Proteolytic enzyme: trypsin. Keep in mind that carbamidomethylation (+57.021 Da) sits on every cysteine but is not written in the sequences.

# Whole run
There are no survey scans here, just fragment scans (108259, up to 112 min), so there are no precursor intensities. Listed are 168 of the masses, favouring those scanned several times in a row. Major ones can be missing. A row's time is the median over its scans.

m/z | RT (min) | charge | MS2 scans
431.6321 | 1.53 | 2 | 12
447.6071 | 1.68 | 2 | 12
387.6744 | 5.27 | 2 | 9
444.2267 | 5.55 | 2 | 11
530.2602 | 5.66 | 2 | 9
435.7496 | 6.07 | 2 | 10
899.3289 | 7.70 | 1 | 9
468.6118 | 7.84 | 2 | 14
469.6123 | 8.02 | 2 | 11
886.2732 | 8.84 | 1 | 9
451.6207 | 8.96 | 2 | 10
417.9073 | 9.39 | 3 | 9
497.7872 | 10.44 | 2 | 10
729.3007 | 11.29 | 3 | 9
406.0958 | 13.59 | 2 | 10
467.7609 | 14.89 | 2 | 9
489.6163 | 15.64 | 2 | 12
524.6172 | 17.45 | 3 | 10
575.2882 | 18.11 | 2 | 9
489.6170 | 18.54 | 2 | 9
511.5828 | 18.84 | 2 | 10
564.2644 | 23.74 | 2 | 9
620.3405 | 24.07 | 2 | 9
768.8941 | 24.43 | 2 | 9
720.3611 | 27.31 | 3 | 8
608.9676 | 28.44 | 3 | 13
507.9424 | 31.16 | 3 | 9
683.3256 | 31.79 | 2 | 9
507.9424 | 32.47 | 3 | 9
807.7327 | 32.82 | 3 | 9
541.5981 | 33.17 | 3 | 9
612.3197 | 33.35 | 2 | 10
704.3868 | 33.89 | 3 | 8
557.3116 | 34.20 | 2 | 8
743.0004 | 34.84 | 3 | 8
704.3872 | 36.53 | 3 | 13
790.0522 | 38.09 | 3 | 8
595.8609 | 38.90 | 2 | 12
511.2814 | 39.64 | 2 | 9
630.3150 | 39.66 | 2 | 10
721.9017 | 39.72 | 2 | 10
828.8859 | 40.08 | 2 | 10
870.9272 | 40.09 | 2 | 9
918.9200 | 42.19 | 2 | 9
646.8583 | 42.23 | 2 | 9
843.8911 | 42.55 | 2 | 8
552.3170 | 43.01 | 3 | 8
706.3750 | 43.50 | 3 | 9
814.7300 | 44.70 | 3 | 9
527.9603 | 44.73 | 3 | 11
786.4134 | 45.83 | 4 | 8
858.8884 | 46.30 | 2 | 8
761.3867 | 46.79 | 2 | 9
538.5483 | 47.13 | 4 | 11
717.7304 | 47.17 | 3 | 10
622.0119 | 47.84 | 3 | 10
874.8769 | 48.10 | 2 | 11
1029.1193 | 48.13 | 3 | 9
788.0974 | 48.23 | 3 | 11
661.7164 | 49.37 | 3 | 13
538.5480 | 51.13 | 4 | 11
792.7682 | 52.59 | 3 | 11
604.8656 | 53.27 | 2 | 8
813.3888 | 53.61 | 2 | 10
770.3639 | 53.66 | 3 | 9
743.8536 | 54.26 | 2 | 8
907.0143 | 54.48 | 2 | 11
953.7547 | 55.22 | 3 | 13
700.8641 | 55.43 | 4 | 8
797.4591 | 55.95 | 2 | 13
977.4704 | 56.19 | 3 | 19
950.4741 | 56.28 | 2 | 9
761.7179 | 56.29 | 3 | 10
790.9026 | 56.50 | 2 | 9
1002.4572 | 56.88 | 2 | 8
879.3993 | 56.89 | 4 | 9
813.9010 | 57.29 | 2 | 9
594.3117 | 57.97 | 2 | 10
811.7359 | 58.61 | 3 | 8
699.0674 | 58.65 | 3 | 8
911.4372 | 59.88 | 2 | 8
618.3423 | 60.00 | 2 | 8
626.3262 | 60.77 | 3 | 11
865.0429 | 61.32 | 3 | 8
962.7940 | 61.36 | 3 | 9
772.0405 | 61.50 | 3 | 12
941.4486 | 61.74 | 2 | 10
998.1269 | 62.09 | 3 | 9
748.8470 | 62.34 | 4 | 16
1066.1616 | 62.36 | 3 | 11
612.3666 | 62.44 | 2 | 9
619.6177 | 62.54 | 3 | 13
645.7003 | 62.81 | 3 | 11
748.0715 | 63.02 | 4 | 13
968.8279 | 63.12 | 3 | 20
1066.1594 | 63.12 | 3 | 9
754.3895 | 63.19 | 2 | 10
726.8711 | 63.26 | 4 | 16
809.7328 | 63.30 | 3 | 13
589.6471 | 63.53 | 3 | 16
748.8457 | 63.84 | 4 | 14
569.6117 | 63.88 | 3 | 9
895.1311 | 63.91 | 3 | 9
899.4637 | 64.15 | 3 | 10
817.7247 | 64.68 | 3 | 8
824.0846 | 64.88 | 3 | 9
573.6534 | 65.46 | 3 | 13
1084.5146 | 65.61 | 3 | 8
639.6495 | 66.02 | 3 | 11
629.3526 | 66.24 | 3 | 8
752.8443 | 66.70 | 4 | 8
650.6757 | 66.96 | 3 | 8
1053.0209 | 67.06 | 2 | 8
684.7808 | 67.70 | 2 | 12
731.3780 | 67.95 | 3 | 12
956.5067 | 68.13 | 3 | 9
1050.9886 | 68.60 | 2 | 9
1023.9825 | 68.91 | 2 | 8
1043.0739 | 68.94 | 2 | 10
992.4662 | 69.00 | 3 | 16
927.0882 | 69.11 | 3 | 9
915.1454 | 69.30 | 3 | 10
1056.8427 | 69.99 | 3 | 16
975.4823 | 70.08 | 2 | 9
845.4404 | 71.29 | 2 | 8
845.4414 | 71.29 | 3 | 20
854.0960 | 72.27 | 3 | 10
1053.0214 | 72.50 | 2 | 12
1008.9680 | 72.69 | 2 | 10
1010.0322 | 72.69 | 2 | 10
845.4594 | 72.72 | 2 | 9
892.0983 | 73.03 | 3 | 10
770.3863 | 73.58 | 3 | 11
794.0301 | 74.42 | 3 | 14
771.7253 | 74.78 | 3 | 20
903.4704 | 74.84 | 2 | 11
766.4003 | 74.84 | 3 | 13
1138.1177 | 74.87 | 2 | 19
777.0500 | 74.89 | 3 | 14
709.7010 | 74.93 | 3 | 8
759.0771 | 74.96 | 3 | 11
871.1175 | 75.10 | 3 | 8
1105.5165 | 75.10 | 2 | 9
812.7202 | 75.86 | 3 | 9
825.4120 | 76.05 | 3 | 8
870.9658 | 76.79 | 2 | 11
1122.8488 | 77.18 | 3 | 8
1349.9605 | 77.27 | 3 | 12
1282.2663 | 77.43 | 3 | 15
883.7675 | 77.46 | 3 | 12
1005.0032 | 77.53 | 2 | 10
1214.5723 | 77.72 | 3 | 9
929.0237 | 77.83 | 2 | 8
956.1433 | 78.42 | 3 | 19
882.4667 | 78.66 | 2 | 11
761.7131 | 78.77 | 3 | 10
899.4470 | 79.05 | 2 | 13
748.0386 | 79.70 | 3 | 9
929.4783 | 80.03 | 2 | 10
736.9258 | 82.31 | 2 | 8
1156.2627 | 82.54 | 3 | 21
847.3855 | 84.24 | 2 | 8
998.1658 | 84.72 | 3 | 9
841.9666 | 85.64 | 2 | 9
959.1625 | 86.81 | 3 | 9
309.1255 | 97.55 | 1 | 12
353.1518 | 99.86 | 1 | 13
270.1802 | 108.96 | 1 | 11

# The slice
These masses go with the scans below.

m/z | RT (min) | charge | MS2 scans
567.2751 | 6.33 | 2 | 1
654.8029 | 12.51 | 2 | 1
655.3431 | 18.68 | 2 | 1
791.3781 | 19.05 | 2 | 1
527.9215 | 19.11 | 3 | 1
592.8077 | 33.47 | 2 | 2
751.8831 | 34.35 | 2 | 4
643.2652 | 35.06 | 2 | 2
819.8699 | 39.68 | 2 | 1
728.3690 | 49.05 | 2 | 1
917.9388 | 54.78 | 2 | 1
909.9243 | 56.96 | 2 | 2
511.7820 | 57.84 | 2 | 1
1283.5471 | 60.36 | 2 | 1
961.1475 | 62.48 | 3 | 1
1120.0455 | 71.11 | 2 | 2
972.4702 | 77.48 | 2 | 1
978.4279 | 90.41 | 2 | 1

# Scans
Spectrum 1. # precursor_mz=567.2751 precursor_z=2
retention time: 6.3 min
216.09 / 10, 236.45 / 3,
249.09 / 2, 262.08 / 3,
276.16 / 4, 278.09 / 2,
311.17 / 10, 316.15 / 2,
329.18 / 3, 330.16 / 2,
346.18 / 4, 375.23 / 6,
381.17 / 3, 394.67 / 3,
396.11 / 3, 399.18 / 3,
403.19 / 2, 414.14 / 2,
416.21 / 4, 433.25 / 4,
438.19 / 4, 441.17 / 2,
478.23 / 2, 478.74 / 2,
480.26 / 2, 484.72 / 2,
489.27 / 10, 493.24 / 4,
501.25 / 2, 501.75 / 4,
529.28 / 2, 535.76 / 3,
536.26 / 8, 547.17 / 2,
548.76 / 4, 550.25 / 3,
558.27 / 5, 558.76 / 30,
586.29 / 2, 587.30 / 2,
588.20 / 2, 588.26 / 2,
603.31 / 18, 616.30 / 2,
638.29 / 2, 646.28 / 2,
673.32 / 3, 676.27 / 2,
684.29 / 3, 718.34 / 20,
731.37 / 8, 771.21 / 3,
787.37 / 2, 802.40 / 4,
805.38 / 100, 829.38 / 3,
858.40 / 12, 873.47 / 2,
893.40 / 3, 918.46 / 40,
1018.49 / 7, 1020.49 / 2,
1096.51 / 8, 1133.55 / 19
Fragment ions:
276.16  y2 +TR
375.23  y3 +V
489.27  y5 +GG
603.31  y6 +N
718.34  y7 +D
805.38  y8 +S
403.19  y8++
918.46  y9 +L
216.09  b2 +NT
329.18  b3 +L
416.21  b4 +S
858.40  b9
586.29  y6-NH3
787.37  y8-H2O
394.67  y8-NH3++
501.25  y10-H2O++
501.75  y10-NH3++
311.17  b3-H2O
399.18  b4-NH3
684.29  b7-H2O
558.27  parent-H2O++
558.76  parent-NH3++
1133.55  parent
Suggested sequence: NTLSDNGGVTR (secure)

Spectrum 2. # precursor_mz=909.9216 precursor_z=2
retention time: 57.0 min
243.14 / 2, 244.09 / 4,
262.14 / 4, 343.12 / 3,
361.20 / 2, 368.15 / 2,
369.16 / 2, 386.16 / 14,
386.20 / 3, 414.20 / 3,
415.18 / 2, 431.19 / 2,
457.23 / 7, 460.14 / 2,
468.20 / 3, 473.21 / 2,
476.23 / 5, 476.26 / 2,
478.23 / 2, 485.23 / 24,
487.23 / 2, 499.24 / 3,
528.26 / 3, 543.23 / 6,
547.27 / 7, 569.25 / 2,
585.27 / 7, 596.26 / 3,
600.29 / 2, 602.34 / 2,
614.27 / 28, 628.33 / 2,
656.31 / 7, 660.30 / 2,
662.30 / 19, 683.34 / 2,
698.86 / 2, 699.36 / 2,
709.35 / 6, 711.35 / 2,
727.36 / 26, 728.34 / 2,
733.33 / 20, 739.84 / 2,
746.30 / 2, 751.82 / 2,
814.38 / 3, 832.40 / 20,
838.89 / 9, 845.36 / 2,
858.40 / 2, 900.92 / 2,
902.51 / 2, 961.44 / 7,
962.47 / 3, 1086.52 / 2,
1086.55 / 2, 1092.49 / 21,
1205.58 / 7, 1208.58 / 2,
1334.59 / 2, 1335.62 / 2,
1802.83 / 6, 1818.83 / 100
Fragment ions:
262.14  y2 +DK
361.20  y3 +V
476.23  y4 +D
547.27  y5 +A
662.30  y6 +D
733.33  y7 +A
832.40  y8 +V
961.44  y9 +E
1092.49  y10 +M
1205.58  y11 +I
1334.59  y12 +E
838.89  y16++
386.16  b5
485.23  b6 +V
614.27  b7 +E
727.36  b8 +I
858.40  b9 +M
1086.52  b11 +EV
814.38  y8-H2O
368.15  b5-H2O
596.26  b7-H2O
709.35  b8-H2O
457.23  a6
699.36  a8
900.92  parent-H2O++
1818.83  parent
431.19  internal MEVA
Suggested sequence: AAGADVEIMEVADADVDK (secure)

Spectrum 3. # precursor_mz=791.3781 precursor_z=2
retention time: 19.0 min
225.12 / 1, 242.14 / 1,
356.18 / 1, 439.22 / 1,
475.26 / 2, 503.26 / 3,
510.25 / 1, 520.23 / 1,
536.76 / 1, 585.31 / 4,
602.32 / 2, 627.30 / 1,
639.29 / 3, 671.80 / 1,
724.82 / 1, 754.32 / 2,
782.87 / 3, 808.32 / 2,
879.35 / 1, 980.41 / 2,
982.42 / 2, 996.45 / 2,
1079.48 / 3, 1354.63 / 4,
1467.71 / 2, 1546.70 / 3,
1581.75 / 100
Fragment ions:
439.22  y3 +YEK
510.25  y4 +A
639.29  y5 +E
754.32  y6 +D
996.45  y8 +EI
627.30  y10++ +KE
1354.63  y11 +T
1467.71  y12 +L
536.76  b9++
782.87  parent-NH3++
1581.75  parent
Suggested sequence: NLTKEEIDEAYEK (probable)
Probable co-eluting peptide: IQNFVTACQNGDSK, charge 2, m/z 791.36; its peaks: b4 503.26, y7 808.32, y9 980.41, y10 1079.48

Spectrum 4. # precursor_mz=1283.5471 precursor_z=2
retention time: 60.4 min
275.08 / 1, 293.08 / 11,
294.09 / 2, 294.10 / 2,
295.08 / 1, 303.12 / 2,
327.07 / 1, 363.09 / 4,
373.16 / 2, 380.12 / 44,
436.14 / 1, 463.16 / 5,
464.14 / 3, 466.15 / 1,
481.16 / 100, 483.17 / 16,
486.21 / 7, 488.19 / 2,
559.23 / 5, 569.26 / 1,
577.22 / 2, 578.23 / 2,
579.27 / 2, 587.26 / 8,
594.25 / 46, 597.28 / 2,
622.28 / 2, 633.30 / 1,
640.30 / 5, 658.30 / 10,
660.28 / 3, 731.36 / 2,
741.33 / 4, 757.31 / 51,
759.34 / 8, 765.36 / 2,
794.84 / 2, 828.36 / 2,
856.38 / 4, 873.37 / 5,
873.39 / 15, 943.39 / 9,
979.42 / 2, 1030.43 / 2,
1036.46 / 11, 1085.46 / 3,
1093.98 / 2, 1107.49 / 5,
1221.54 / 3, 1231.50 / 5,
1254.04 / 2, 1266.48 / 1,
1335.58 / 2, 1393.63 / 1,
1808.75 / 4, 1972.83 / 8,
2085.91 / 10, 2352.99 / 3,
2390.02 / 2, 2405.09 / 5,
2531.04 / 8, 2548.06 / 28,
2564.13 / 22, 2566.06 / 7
Fragment ions:
293.08  y2 +NC
380.12  y3 +S
481.16  y4 +T
594.25  y5 +I
757.31  y6 +Y
943.39  y7 +W
1030.43  y8 +S
1231.50  y11 +GGS
486.21  b5
587.26  b6 +T
658.30  b7 +A
759.34  b8 +T
873.39  b9 +N
1036.46  b10 +Y
1107.49  b11 +A
1221.54  b12 +N
1335.58  b13 +N
1972.83  b19
2085.91  b20 +I
363.09  y3-NH3
463.16  y4-H2O
464.14  y4-NH3
577.22  y5-NH3
569.26  b6-H2O
640.30  b7-H2O
741.33  b8-H2O
856.38  b9-NH3
731.36  a8
2566.06  parent
Suggested sequence: VDGVDTATNYANNGGSSWYITSNC (probable)

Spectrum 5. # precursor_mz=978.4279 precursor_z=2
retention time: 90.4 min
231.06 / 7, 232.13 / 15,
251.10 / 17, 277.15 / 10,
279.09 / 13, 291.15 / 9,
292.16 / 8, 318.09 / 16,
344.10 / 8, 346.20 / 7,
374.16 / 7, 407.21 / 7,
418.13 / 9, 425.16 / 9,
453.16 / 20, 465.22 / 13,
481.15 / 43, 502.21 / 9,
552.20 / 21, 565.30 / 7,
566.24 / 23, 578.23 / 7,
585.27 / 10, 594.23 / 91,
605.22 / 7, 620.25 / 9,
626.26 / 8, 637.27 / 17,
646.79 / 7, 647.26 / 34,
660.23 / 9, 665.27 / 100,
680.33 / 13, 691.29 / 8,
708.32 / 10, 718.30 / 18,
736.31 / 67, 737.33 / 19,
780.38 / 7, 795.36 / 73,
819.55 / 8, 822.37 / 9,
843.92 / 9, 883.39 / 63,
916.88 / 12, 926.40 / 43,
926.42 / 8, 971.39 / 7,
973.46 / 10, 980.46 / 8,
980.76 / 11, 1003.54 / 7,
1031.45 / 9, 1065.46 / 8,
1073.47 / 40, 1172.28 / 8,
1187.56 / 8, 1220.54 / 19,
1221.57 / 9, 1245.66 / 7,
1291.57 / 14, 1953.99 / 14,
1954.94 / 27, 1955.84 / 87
Fragment ions:
232.13  y2 +GR
565.30  y5 +YIG
680.33  y6 +D
795.36  y7 +D
926.40  y8 +M
1073.47  y9 +F
1220.54  y10 +F
1291.57  y11 +A
318.09  b3 +SDD
481.15  b4 +Y
594.23  b5 +L
665.27  b6 +A
736.31  b7 +A
883.39  b8 +F
647.26  b6-H2O
718.30  b7-H2O
453.16  a4
566.24  a5
1955.84  parent
231.06  internal DD
279.09  internal DY
Suggested sequence: SDDYLAAFFMDDYIGGR (secure)

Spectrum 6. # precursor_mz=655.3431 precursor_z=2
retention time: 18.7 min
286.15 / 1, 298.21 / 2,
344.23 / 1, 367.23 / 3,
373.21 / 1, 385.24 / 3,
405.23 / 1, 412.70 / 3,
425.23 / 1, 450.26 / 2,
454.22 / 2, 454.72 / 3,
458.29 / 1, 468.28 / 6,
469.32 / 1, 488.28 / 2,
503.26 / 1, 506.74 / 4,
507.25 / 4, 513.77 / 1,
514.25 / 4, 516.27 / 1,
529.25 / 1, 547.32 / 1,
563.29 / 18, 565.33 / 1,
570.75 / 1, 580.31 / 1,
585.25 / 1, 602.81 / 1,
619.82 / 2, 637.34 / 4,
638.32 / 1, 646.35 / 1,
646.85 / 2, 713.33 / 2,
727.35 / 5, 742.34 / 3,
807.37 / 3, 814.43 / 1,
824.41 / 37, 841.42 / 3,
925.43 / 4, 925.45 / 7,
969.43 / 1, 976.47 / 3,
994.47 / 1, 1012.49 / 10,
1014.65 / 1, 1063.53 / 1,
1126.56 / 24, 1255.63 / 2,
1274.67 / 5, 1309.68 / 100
Fragment ions:
727.35  y5
824.41  y6 +P
412.70  y6++
925.45  y7 +T
1012.49  y8 +S
506.74  y8++
563.29  y9++ +L
619.82  y10++ +L
298.21  b3 +ALL
385.24  b4 +S
807.37  y6-NH3
454.22  y7-H2O++
454.72  y7-NH3++
994.47  y8-H2O
367.23  b4-H2O
468.28  b5-H2O
565.33  b6-H2O
646.35  parent-H2O++
646.85  parent-NH3++
1309.68  parent
507.25  y8++ iso1
Suggested sequence: ALLSTPYTCKR (secure)

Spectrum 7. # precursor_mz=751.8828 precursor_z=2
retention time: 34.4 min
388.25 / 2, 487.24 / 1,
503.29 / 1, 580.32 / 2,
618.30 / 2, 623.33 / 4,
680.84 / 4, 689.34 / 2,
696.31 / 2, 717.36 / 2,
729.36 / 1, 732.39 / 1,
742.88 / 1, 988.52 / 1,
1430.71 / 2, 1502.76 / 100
Fragment ions:
388.25  y4
618.30  y6 +DD
988.52  y9 +EKL
623.33  y12++ +SGI
680.84  y13++ +D
742.88  parent-H2O++
1502.76  parent
Suggested sequence: AADSGIEKLDDLAGK (probable)

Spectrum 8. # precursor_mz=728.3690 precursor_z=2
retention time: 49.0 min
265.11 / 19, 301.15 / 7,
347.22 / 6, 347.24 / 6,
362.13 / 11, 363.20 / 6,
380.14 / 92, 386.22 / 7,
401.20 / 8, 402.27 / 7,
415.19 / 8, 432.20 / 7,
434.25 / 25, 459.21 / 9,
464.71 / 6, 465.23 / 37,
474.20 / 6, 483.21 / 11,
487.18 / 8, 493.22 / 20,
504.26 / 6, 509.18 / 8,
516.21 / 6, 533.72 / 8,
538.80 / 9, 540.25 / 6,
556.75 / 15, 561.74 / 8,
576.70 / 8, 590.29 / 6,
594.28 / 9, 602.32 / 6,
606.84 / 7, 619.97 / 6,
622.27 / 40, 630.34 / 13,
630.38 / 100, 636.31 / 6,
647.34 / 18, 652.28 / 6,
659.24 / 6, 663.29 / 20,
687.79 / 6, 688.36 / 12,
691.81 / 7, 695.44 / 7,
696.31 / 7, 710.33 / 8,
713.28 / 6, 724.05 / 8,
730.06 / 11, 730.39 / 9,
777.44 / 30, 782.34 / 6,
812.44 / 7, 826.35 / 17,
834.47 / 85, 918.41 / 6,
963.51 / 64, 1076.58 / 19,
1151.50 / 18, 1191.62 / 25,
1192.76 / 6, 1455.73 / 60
Fragment ions: no ion series assigned
Suggested sequence: not identified

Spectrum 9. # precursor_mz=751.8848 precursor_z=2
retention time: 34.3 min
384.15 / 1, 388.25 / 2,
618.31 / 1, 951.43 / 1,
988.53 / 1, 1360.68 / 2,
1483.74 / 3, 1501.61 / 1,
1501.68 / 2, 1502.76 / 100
The same precursor as scan 7 and at about the same time. Recurring here: that scan's y4, y6 and y9.
Fragment ions:
388.25  y4
618.31  y6 +DD
988.53  y9 +EKL
1360.68  y13
384.15  b5-H2O
1502.76  parent
Suggested sequence: AADSGIEKLDDLAGK (probable)

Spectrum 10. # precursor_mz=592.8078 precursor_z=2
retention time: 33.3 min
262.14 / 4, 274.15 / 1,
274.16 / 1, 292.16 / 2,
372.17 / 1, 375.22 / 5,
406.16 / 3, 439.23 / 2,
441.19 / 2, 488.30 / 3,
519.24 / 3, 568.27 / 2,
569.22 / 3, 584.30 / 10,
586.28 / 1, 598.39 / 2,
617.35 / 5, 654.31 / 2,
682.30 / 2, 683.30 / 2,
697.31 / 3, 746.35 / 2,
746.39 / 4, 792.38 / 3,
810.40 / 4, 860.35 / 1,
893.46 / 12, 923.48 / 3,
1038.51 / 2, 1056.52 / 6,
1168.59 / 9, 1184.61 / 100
Fragment ions:
262.14  y2 +DK
375.22  y3 +I
488.30  y4 +L
617.35  y5 +Q(+0.98)
746.39  y6 +E
893.46  y7 +F
1056.52  y8 +Y
439.23  b3 +KYF
568.27  b4 +E
697.31  b5 +Q(+0.98)
810.40  b6 +L
923.48  b7 +I
1038.51  b8 +D
274.15  b2-H2O
792.38  b6-H2O
584.30  parent-NH3++
1184.61  parent
406.16  internal FEQ(+0.98)
519.24  internal FEQ(+0.98)L
569.22  internal YFEQ(+0.98)
Suggested sequence: KYFEQ(+0.98)LIDK (secure)

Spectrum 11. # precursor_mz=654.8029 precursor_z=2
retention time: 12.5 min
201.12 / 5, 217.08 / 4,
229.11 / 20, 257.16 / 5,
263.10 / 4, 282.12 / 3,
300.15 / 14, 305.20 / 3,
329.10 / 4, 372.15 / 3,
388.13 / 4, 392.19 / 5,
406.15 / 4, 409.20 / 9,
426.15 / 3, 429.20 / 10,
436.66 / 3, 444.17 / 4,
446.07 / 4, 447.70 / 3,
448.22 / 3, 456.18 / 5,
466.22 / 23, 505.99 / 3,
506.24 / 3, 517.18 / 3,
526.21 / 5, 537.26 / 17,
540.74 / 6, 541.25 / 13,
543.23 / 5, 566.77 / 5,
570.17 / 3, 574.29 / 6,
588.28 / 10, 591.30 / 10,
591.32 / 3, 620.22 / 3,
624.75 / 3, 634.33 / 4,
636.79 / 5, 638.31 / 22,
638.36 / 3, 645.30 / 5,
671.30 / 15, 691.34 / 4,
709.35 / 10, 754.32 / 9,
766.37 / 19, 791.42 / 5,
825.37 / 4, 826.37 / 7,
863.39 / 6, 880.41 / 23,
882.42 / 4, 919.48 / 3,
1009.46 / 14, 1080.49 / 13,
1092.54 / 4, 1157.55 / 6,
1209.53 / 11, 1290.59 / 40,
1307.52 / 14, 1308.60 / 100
Fragment ions:
409.20  y3 +KFD
466.22  y4 +G
537.26  y5 +A
638.31  y6 +T
709.35  y7 +A
766.37  y8 +G
880.41  y9 +N
1009.46  y10 +E
1080.49  y11 +A
540.74  y11++
1209.53  y12 +E
229.11  b2 +VE
300.15  b3 +A
429.20  b4 +E
543.23  b5 +N
671.30  b7 +GA
588.28  b12++
263.10  y2-H2O
392.19  y3-NH3
448.22  y4-H2O
691.34  y7-H2O
863.39  y9-NH3
526.21  b5-NH3
754.32  b8-H2O
825.37  b9-H2O
506.24  b11-NH3++
1157.55  b12-H2O
201.12  a2
1308.60  parent
257.16  internal AGK
372.15  internal AENG
444.17  internal EAEN
Suggested sequence: VEAENGATAGKFD (secure)

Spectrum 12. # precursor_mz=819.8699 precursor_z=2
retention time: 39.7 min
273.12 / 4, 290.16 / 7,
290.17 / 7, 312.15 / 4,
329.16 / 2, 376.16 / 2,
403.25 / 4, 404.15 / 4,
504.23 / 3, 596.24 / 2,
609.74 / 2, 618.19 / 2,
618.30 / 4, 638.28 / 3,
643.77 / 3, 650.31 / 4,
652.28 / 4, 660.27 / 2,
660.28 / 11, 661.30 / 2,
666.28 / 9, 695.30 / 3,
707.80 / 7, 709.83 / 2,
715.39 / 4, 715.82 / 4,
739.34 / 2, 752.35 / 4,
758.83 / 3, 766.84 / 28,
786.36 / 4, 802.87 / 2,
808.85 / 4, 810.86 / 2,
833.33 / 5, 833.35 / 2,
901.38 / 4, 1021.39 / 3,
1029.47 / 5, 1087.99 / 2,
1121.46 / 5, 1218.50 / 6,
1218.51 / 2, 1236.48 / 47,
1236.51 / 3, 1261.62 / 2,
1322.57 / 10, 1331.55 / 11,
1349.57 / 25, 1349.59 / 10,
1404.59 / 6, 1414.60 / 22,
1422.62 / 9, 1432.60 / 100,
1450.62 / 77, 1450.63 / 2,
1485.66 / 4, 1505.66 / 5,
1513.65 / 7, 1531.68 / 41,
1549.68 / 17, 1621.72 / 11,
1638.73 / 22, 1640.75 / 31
Fragment ions:
290.17  y3 +TVA
403.25  y4 +I
618.30  y11++
273.12  b3 +TNG
404.15  b4 +M
786.36  b7 +PRE
901.38  b8 +D
1121.46  b10 +GY
1236.48  b11 +D
1349.57  b12 +I
1450.63  b13 +T
1549.68  b14 +V
1349.59  y12-NH3
1218.50  b11-H2O
609.74  b11-H2O++
1331.55  b12-H2O
666.28  b12-H2O++
1432.60  b13-H2O
1531.68  b14-H2O
766.84  b14-NH3++
1422.62  a13
810.86  parent-H2O++
1638.73  parent
Suggested sequence: TNGMPREDGYDITVA (secure)

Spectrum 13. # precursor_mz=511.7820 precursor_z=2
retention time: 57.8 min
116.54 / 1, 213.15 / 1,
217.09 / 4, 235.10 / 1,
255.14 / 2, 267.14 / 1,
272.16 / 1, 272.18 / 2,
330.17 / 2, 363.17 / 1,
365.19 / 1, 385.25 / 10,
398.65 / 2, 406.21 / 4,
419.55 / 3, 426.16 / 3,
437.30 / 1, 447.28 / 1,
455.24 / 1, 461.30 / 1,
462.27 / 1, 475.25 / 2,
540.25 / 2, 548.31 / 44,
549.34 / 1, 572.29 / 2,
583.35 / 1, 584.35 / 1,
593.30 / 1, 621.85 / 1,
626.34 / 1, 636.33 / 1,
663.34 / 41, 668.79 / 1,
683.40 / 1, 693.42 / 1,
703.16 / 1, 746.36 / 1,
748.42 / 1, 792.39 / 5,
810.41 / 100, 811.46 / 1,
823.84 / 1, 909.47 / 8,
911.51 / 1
Fragment ions:
272.16  y2 +PR
385.25  y3 +L
548.31  y4 +Y
663.34  y5 +D
810.41  y6 +F
909.47  y7 +V
455.24  y7++
475.25  b4
255.14  y2-NH3
792.39  y6-H2O
426.16  internal FDY
Suggested sequence: LVFDYLPR (secure)

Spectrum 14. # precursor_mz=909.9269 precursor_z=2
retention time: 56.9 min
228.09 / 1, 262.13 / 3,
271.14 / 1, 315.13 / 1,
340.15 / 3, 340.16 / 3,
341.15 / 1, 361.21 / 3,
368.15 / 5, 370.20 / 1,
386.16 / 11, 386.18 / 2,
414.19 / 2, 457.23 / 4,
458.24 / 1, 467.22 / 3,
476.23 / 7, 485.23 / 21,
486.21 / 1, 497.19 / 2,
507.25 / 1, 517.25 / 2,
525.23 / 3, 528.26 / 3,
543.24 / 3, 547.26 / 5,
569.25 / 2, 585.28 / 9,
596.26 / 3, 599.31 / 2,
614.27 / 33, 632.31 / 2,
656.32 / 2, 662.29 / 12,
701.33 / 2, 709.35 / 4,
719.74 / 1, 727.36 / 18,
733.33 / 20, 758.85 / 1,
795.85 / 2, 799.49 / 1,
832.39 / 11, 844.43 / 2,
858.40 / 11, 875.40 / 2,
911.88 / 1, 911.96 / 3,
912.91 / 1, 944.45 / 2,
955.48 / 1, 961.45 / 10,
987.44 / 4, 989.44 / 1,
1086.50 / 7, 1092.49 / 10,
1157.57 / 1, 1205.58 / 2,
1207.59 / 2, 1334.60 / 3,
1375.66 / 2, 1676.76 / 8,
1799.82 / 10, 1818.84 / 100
The same precursor as scan 2 and at about the same time. The peaks in common include scan 2's y5, y6, y7, y8, y9, y10, y11 and y12.
Fragment ions:
262.13  y2 +DK
361.21  y3 +V
476.23  y4 +D
547.26  y5 +A
662.29  y6 +D
733.33  y7 +A
832.39  y8 +V
961.45  y9 +E
1092.49  y10 +M
1205.58  y11 +I
1334.60  y12 +E
1676.76  y16
271.14  b4
386.16  b5 +D
485.23  b6 +V
614.27  b7 +E
727.36  b8 +I
858.40  b9 +M
987.44  b10 +E
1086.50  b11 +V
368.15  b5-H2O
467.22  b6-H2O
596.26  b7-H2O
709.35  b8-H2O
1818.84  parent
315.13  internal AGAD
Suggested sequence: AAGADVEIMEVADADVDK (secure)

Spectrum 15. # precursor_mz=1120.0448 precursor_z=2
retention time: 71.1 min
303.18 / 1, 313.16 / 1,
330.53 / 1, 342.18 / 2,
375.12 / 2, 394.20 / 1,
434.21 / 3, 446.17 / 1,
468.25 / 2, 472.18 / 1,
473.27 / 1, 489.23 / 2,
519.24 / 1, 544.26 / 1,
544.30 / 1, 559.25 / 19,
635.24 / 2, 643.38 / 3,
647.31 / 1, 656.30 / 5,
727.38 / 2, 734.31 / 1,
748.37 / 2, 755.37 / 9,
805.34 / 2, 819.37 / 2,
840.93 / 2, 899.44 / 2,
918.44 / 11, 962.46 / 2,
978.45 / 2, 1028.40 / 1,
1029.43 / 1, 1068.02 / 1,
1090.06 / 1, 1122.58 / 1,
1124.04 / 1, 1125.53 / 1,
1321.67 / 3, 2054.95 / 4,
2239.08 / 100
Fragment ions:
303.18  y3 +AGR
434.21  y4 +M
748.37  y7 +TNV
962.46  y9 +VD
1125.53  y10 +Y
1321.67  y12 +PV
840.93  y15++ +PVY
978.45  y17++ +CD
2054.95  y18 +V
559.25  b5
656.30  b6 +P
755.37  b7 +V
918.44  b8 +Y
727.38  a7
2239.08  parent
446.17  internal AVCD
472.18  internal VCDP
Suggested sequence: IAVCDPVYPVYVDTNVMAGR (secure)

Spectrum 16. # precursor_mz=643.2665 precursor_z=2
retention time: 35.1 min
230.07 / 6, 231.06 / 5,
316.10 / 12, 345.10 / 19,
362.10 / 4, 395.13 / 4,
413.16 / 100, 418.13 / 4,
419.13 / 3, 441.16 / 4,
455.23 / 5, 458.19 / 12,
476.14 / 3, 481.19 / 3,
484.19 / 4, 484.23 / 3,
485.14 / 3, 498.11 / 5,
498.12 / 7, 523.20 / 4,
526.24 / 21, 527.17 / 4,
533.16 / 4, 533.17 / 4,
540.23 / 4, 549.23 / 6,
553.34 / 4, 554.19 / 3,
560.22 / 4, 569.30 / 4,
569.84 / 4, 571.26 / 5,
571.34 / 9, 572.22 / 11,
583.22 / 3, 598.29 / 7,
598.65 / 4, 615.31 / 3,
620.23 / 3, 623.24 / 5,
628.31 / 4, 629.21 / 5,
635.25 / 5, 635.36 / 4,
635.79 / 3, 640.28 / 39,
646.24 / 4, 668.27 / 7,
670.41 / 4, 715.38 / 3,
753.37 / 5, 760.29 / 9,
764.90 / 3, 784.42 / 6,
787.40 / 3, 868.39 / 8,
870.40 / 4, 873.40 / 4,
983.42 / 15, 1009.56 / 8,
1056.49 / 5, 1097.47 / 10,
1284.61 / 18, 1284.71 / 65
Fragment ions:
316.10  y2 +HC
413.16  y3 +P
526.24  y4 +I
640.28  y5 +N
753.37  y6 +L
868.39  y7 +D
983.42  y8 +D
1097.47  y9 +N
549.23  y9++
418.13  b4
533.16  b5 +D
646.24  b6 +L
760.29  b7 +N
540.23  y9-H2O++
629.21  b6-NH3
476.14  internal MNDD
Suggested sequence: GMNDDLNIPHC (secure)

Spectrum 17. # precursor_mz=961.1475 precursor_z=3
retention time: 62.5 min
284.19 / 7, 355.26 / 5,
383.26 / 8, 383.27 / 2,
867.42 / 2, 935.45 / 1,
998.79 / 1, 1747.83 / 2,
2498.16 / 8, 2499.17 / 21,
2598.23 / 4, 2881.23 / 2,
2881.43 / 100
Fragment ions:
2499.17  y22
2598.23  y23 +V
284.19  b3 +LGL
383.27  b4 +V
2881.43  parent
Suggested sequence: LGLVPYGEICGQKEDSPTLTYNTIGR (uncertain)

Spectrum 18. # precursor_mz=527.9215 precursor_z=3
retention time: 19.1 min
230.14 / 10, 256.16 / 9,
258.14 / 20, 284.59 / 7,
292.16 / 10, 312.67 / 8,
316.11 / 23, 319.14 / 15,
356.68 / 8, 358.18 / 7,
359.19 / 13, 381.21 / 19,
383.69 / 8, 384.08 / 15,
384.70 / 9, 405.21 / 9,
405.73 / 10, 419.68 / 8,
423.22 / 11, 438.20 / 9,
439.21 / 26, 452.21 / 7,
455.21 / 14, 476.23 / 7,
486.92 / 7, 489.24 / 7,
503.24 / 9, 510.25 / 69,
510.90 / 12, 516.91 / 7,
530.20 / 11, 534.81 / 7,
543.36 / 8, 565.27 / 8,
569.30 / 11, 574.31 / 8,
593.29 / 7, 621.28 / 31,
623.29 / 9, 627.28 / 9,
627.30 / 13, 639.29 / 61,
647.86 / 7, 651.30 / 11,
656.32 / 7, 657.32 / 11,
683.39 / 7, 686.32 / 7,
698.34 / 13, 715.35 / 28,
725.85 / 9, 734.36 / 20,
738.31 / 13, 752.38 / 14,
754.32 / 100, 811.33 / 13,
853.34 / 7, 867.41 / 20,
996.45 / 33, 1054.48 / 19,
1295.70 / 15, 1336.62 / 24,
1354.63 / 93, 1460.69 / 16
Same neutral mass as scan 3, in a different charge state and at about the same time. The peaks in common include that scan's y3, y4, y5, y6, y8, y10++ and y11.
Fragment ions:
439.21  y3 +YEK
510.25  y4 +A
639.29  y5 +E
754.32  y6 +D
867.41  y7 +I
996.45  y8 +E
627.30  y10++ +KE
1354.63  y11 +T
734.36  y12++ +L
715.35  b6
358.18  b6++
258.14  y2-H2O
621.28  y5-H2O
1336.62  y11-H2O
725.85  y12-NH3++
569.30  b5-NH3
698.34  b6-NH3
1054.48  b9-H2O
316.11  internal DEA
Suggested sequence: NLTKEEIDEAYEK (secure)

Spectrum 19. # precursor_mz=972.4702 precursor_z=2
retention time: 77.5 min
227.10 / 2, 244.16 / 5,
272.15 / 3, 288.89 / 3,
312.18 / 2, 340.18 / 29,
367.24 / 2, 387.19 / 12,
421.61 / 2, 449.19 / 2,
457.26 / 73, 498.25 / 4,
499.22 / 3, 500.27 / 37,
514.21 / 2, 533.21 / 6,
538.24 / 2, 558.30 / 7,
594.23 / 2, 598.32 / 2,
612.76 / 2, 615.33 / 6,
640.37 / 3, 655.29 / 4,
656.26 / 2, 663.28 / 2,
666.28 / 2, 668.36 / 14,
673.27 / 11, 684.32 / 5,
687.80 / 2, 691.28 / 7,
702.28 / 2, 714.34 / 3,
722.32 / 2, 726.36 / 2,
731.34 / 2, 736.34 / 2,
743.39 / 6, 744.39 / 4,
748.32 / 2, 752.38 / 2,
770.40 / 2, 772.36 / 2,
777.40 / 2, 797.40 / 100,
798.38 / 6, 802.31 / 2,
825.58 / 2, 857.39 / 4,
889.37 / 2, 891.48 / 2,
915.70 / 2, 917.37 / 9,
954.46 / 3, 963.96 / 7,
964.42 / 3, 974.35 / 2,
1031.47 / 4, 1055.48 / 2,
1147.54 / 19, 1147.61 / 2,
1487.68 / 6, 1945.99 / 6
Fragment ions:
457.26  y4
558.30  y5 +T
615.33  y6 +G
743.39  y7 +Q
1147.54  y10 +PCF
500.27  b5
668.36  b7 +PA
797.40  b8 +E
1487.68  b14
726.36  y7-NH3
367.24  b4-H2O
963.96  parent-NH3++
340.18  internal PEL
387.19  internal TGLD
691.28  internal PCFQGT
Suggested sequence: ITGLDPAEPCFQGTPELV (probable)

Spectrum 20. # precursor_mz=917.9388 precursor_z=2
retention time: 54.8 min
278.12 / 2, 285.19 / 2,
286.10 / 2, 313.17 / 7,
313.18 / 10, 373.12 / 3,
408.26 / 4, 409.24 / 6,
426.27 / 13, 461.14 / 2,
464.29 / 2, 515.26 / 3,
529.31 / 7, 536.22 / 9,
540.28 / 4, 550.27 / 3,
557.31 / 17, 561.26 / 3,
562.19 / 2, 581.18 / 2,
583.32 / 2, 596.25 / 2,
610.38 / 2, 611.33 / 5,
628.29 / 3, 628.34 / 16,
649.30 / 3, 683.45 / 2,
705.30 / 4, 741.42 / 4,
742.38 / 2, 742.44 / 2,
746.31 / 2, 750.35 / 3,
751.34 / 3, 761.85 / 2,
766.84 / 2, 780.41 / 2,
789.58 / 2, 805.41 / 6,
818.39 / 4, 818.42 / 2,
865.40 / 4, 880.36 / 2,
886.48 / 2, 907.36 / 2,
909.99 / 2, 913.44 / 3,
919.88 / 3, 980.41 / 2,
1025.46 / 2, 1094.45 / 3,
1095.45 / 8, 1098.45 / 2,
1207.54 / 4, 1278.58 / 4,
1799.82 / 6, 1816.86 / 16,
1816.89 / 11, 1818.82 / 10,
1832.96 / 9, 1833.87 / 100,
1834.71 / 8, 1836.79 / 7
Fragment ions:
536.22  y4
649.30  y5 +I
750.35  y6 +T
865.40  y7 +D
1094.45  y9 +DN
1207.54  y10 +I
1278.58  y11 +A
705.30  y12++ +M
761.85  y13++ +L
818.39  y14++ +I
313.18  b3 +QAI
426.27  b4 +L
557.31  b5 +M
628.34  b6 +A
741.42  b7 +I
408.26  b4-H2O
409.24  b4-NH3
540.28  b5-NH3
611.33  b6-NH3
285.19  a3
Suggested sequence: QAILMAIDNDTICNSR (secure)

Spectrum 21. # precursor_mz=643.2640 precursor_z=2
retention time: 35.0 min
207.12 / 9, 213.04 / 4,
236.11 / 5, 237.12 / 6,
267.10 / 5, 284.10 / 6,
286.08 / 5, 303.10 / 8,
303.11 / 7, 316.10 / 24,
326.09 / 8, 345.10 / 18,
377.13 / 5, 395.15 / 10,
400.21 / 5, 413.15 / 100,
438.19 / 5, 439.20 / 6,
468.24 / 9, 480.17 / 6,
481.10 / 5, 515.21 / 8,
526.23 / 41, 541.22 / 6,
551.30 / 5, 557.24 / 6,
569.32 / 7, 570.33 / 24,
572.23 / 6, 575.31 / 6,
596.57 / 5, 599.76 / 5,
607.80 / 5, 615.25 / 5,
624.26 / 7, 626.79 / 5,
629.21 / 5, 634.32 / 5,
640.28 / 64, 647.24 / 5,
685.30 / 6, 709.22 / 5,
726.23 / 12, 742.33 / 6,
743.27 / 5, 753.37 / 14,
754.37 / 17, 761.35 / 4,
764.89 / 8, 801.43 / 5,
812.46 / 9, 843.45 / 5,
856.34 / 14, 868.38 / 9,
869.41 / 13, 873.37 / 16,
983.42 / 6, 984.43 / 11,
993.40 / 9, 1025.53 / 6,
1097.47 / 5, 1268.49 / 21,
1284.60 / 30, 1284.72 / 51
The same precursor as scan 16 and at about the same time. Shared peaks include scan 16's y2, y3, y4, y5, y6, y7, y8 and y9.
Fragment ions:
316.10  y2 +HC
413.15  y3 +P
526.23  y4 +I
640.28  y5 +N
753.37  y6 +L
868.38  y7 +D
983.42  y8 +D
1097.47  y9 +N
303.11  b3 +GMN
873.37  b8
395.15  y3-H2O
629.21  b6-NH3
743.27  b7-NH3
856.34  b8-NH3
Suggested sequence: GMNDDLNIPHC (secure)

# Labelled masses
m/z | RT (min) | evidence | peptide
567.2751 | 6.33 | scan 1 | NTLSDNGGVTR
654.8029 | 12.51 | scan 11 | VEAENGATAGKFD
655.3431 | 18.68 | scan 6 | ALLSTPYTCKR
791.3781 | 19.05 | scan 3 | NLTKEEIDEAYEK
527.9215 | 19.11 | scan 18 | NLTKEEIDEAYEK
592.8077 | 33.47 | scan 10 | KYFEQ(+0.98)LIDK
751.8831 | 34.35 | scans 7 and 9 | AADSGIEKLDDLAGK
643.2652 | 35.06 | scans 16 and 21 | GMNDDLNIPHC
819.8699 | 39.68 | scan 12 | TNGMPREDGYDITVA
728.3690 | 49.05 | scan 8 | no label
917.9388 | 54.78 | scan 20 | QAILMAIDNDTICNSR
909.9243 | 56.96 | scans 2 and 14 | AAGADVEIMEVADADVDK
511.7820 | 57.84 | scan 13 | LVFDYLPR
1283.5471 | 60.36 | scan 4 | VDGVDTATNYANNGGSSWYITSNC
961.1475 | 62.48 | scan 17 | LGLVPYGEICGQKEDSPTLTYNTIGR (uncertain)
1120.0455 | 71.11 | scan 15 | IAVCDPVYPVYVDTNVMAGR
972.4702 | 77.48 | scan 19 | ITGLDPAEPCFQGTPELV
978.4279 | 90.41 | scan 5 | SDDYLAAFFMDDYIGGR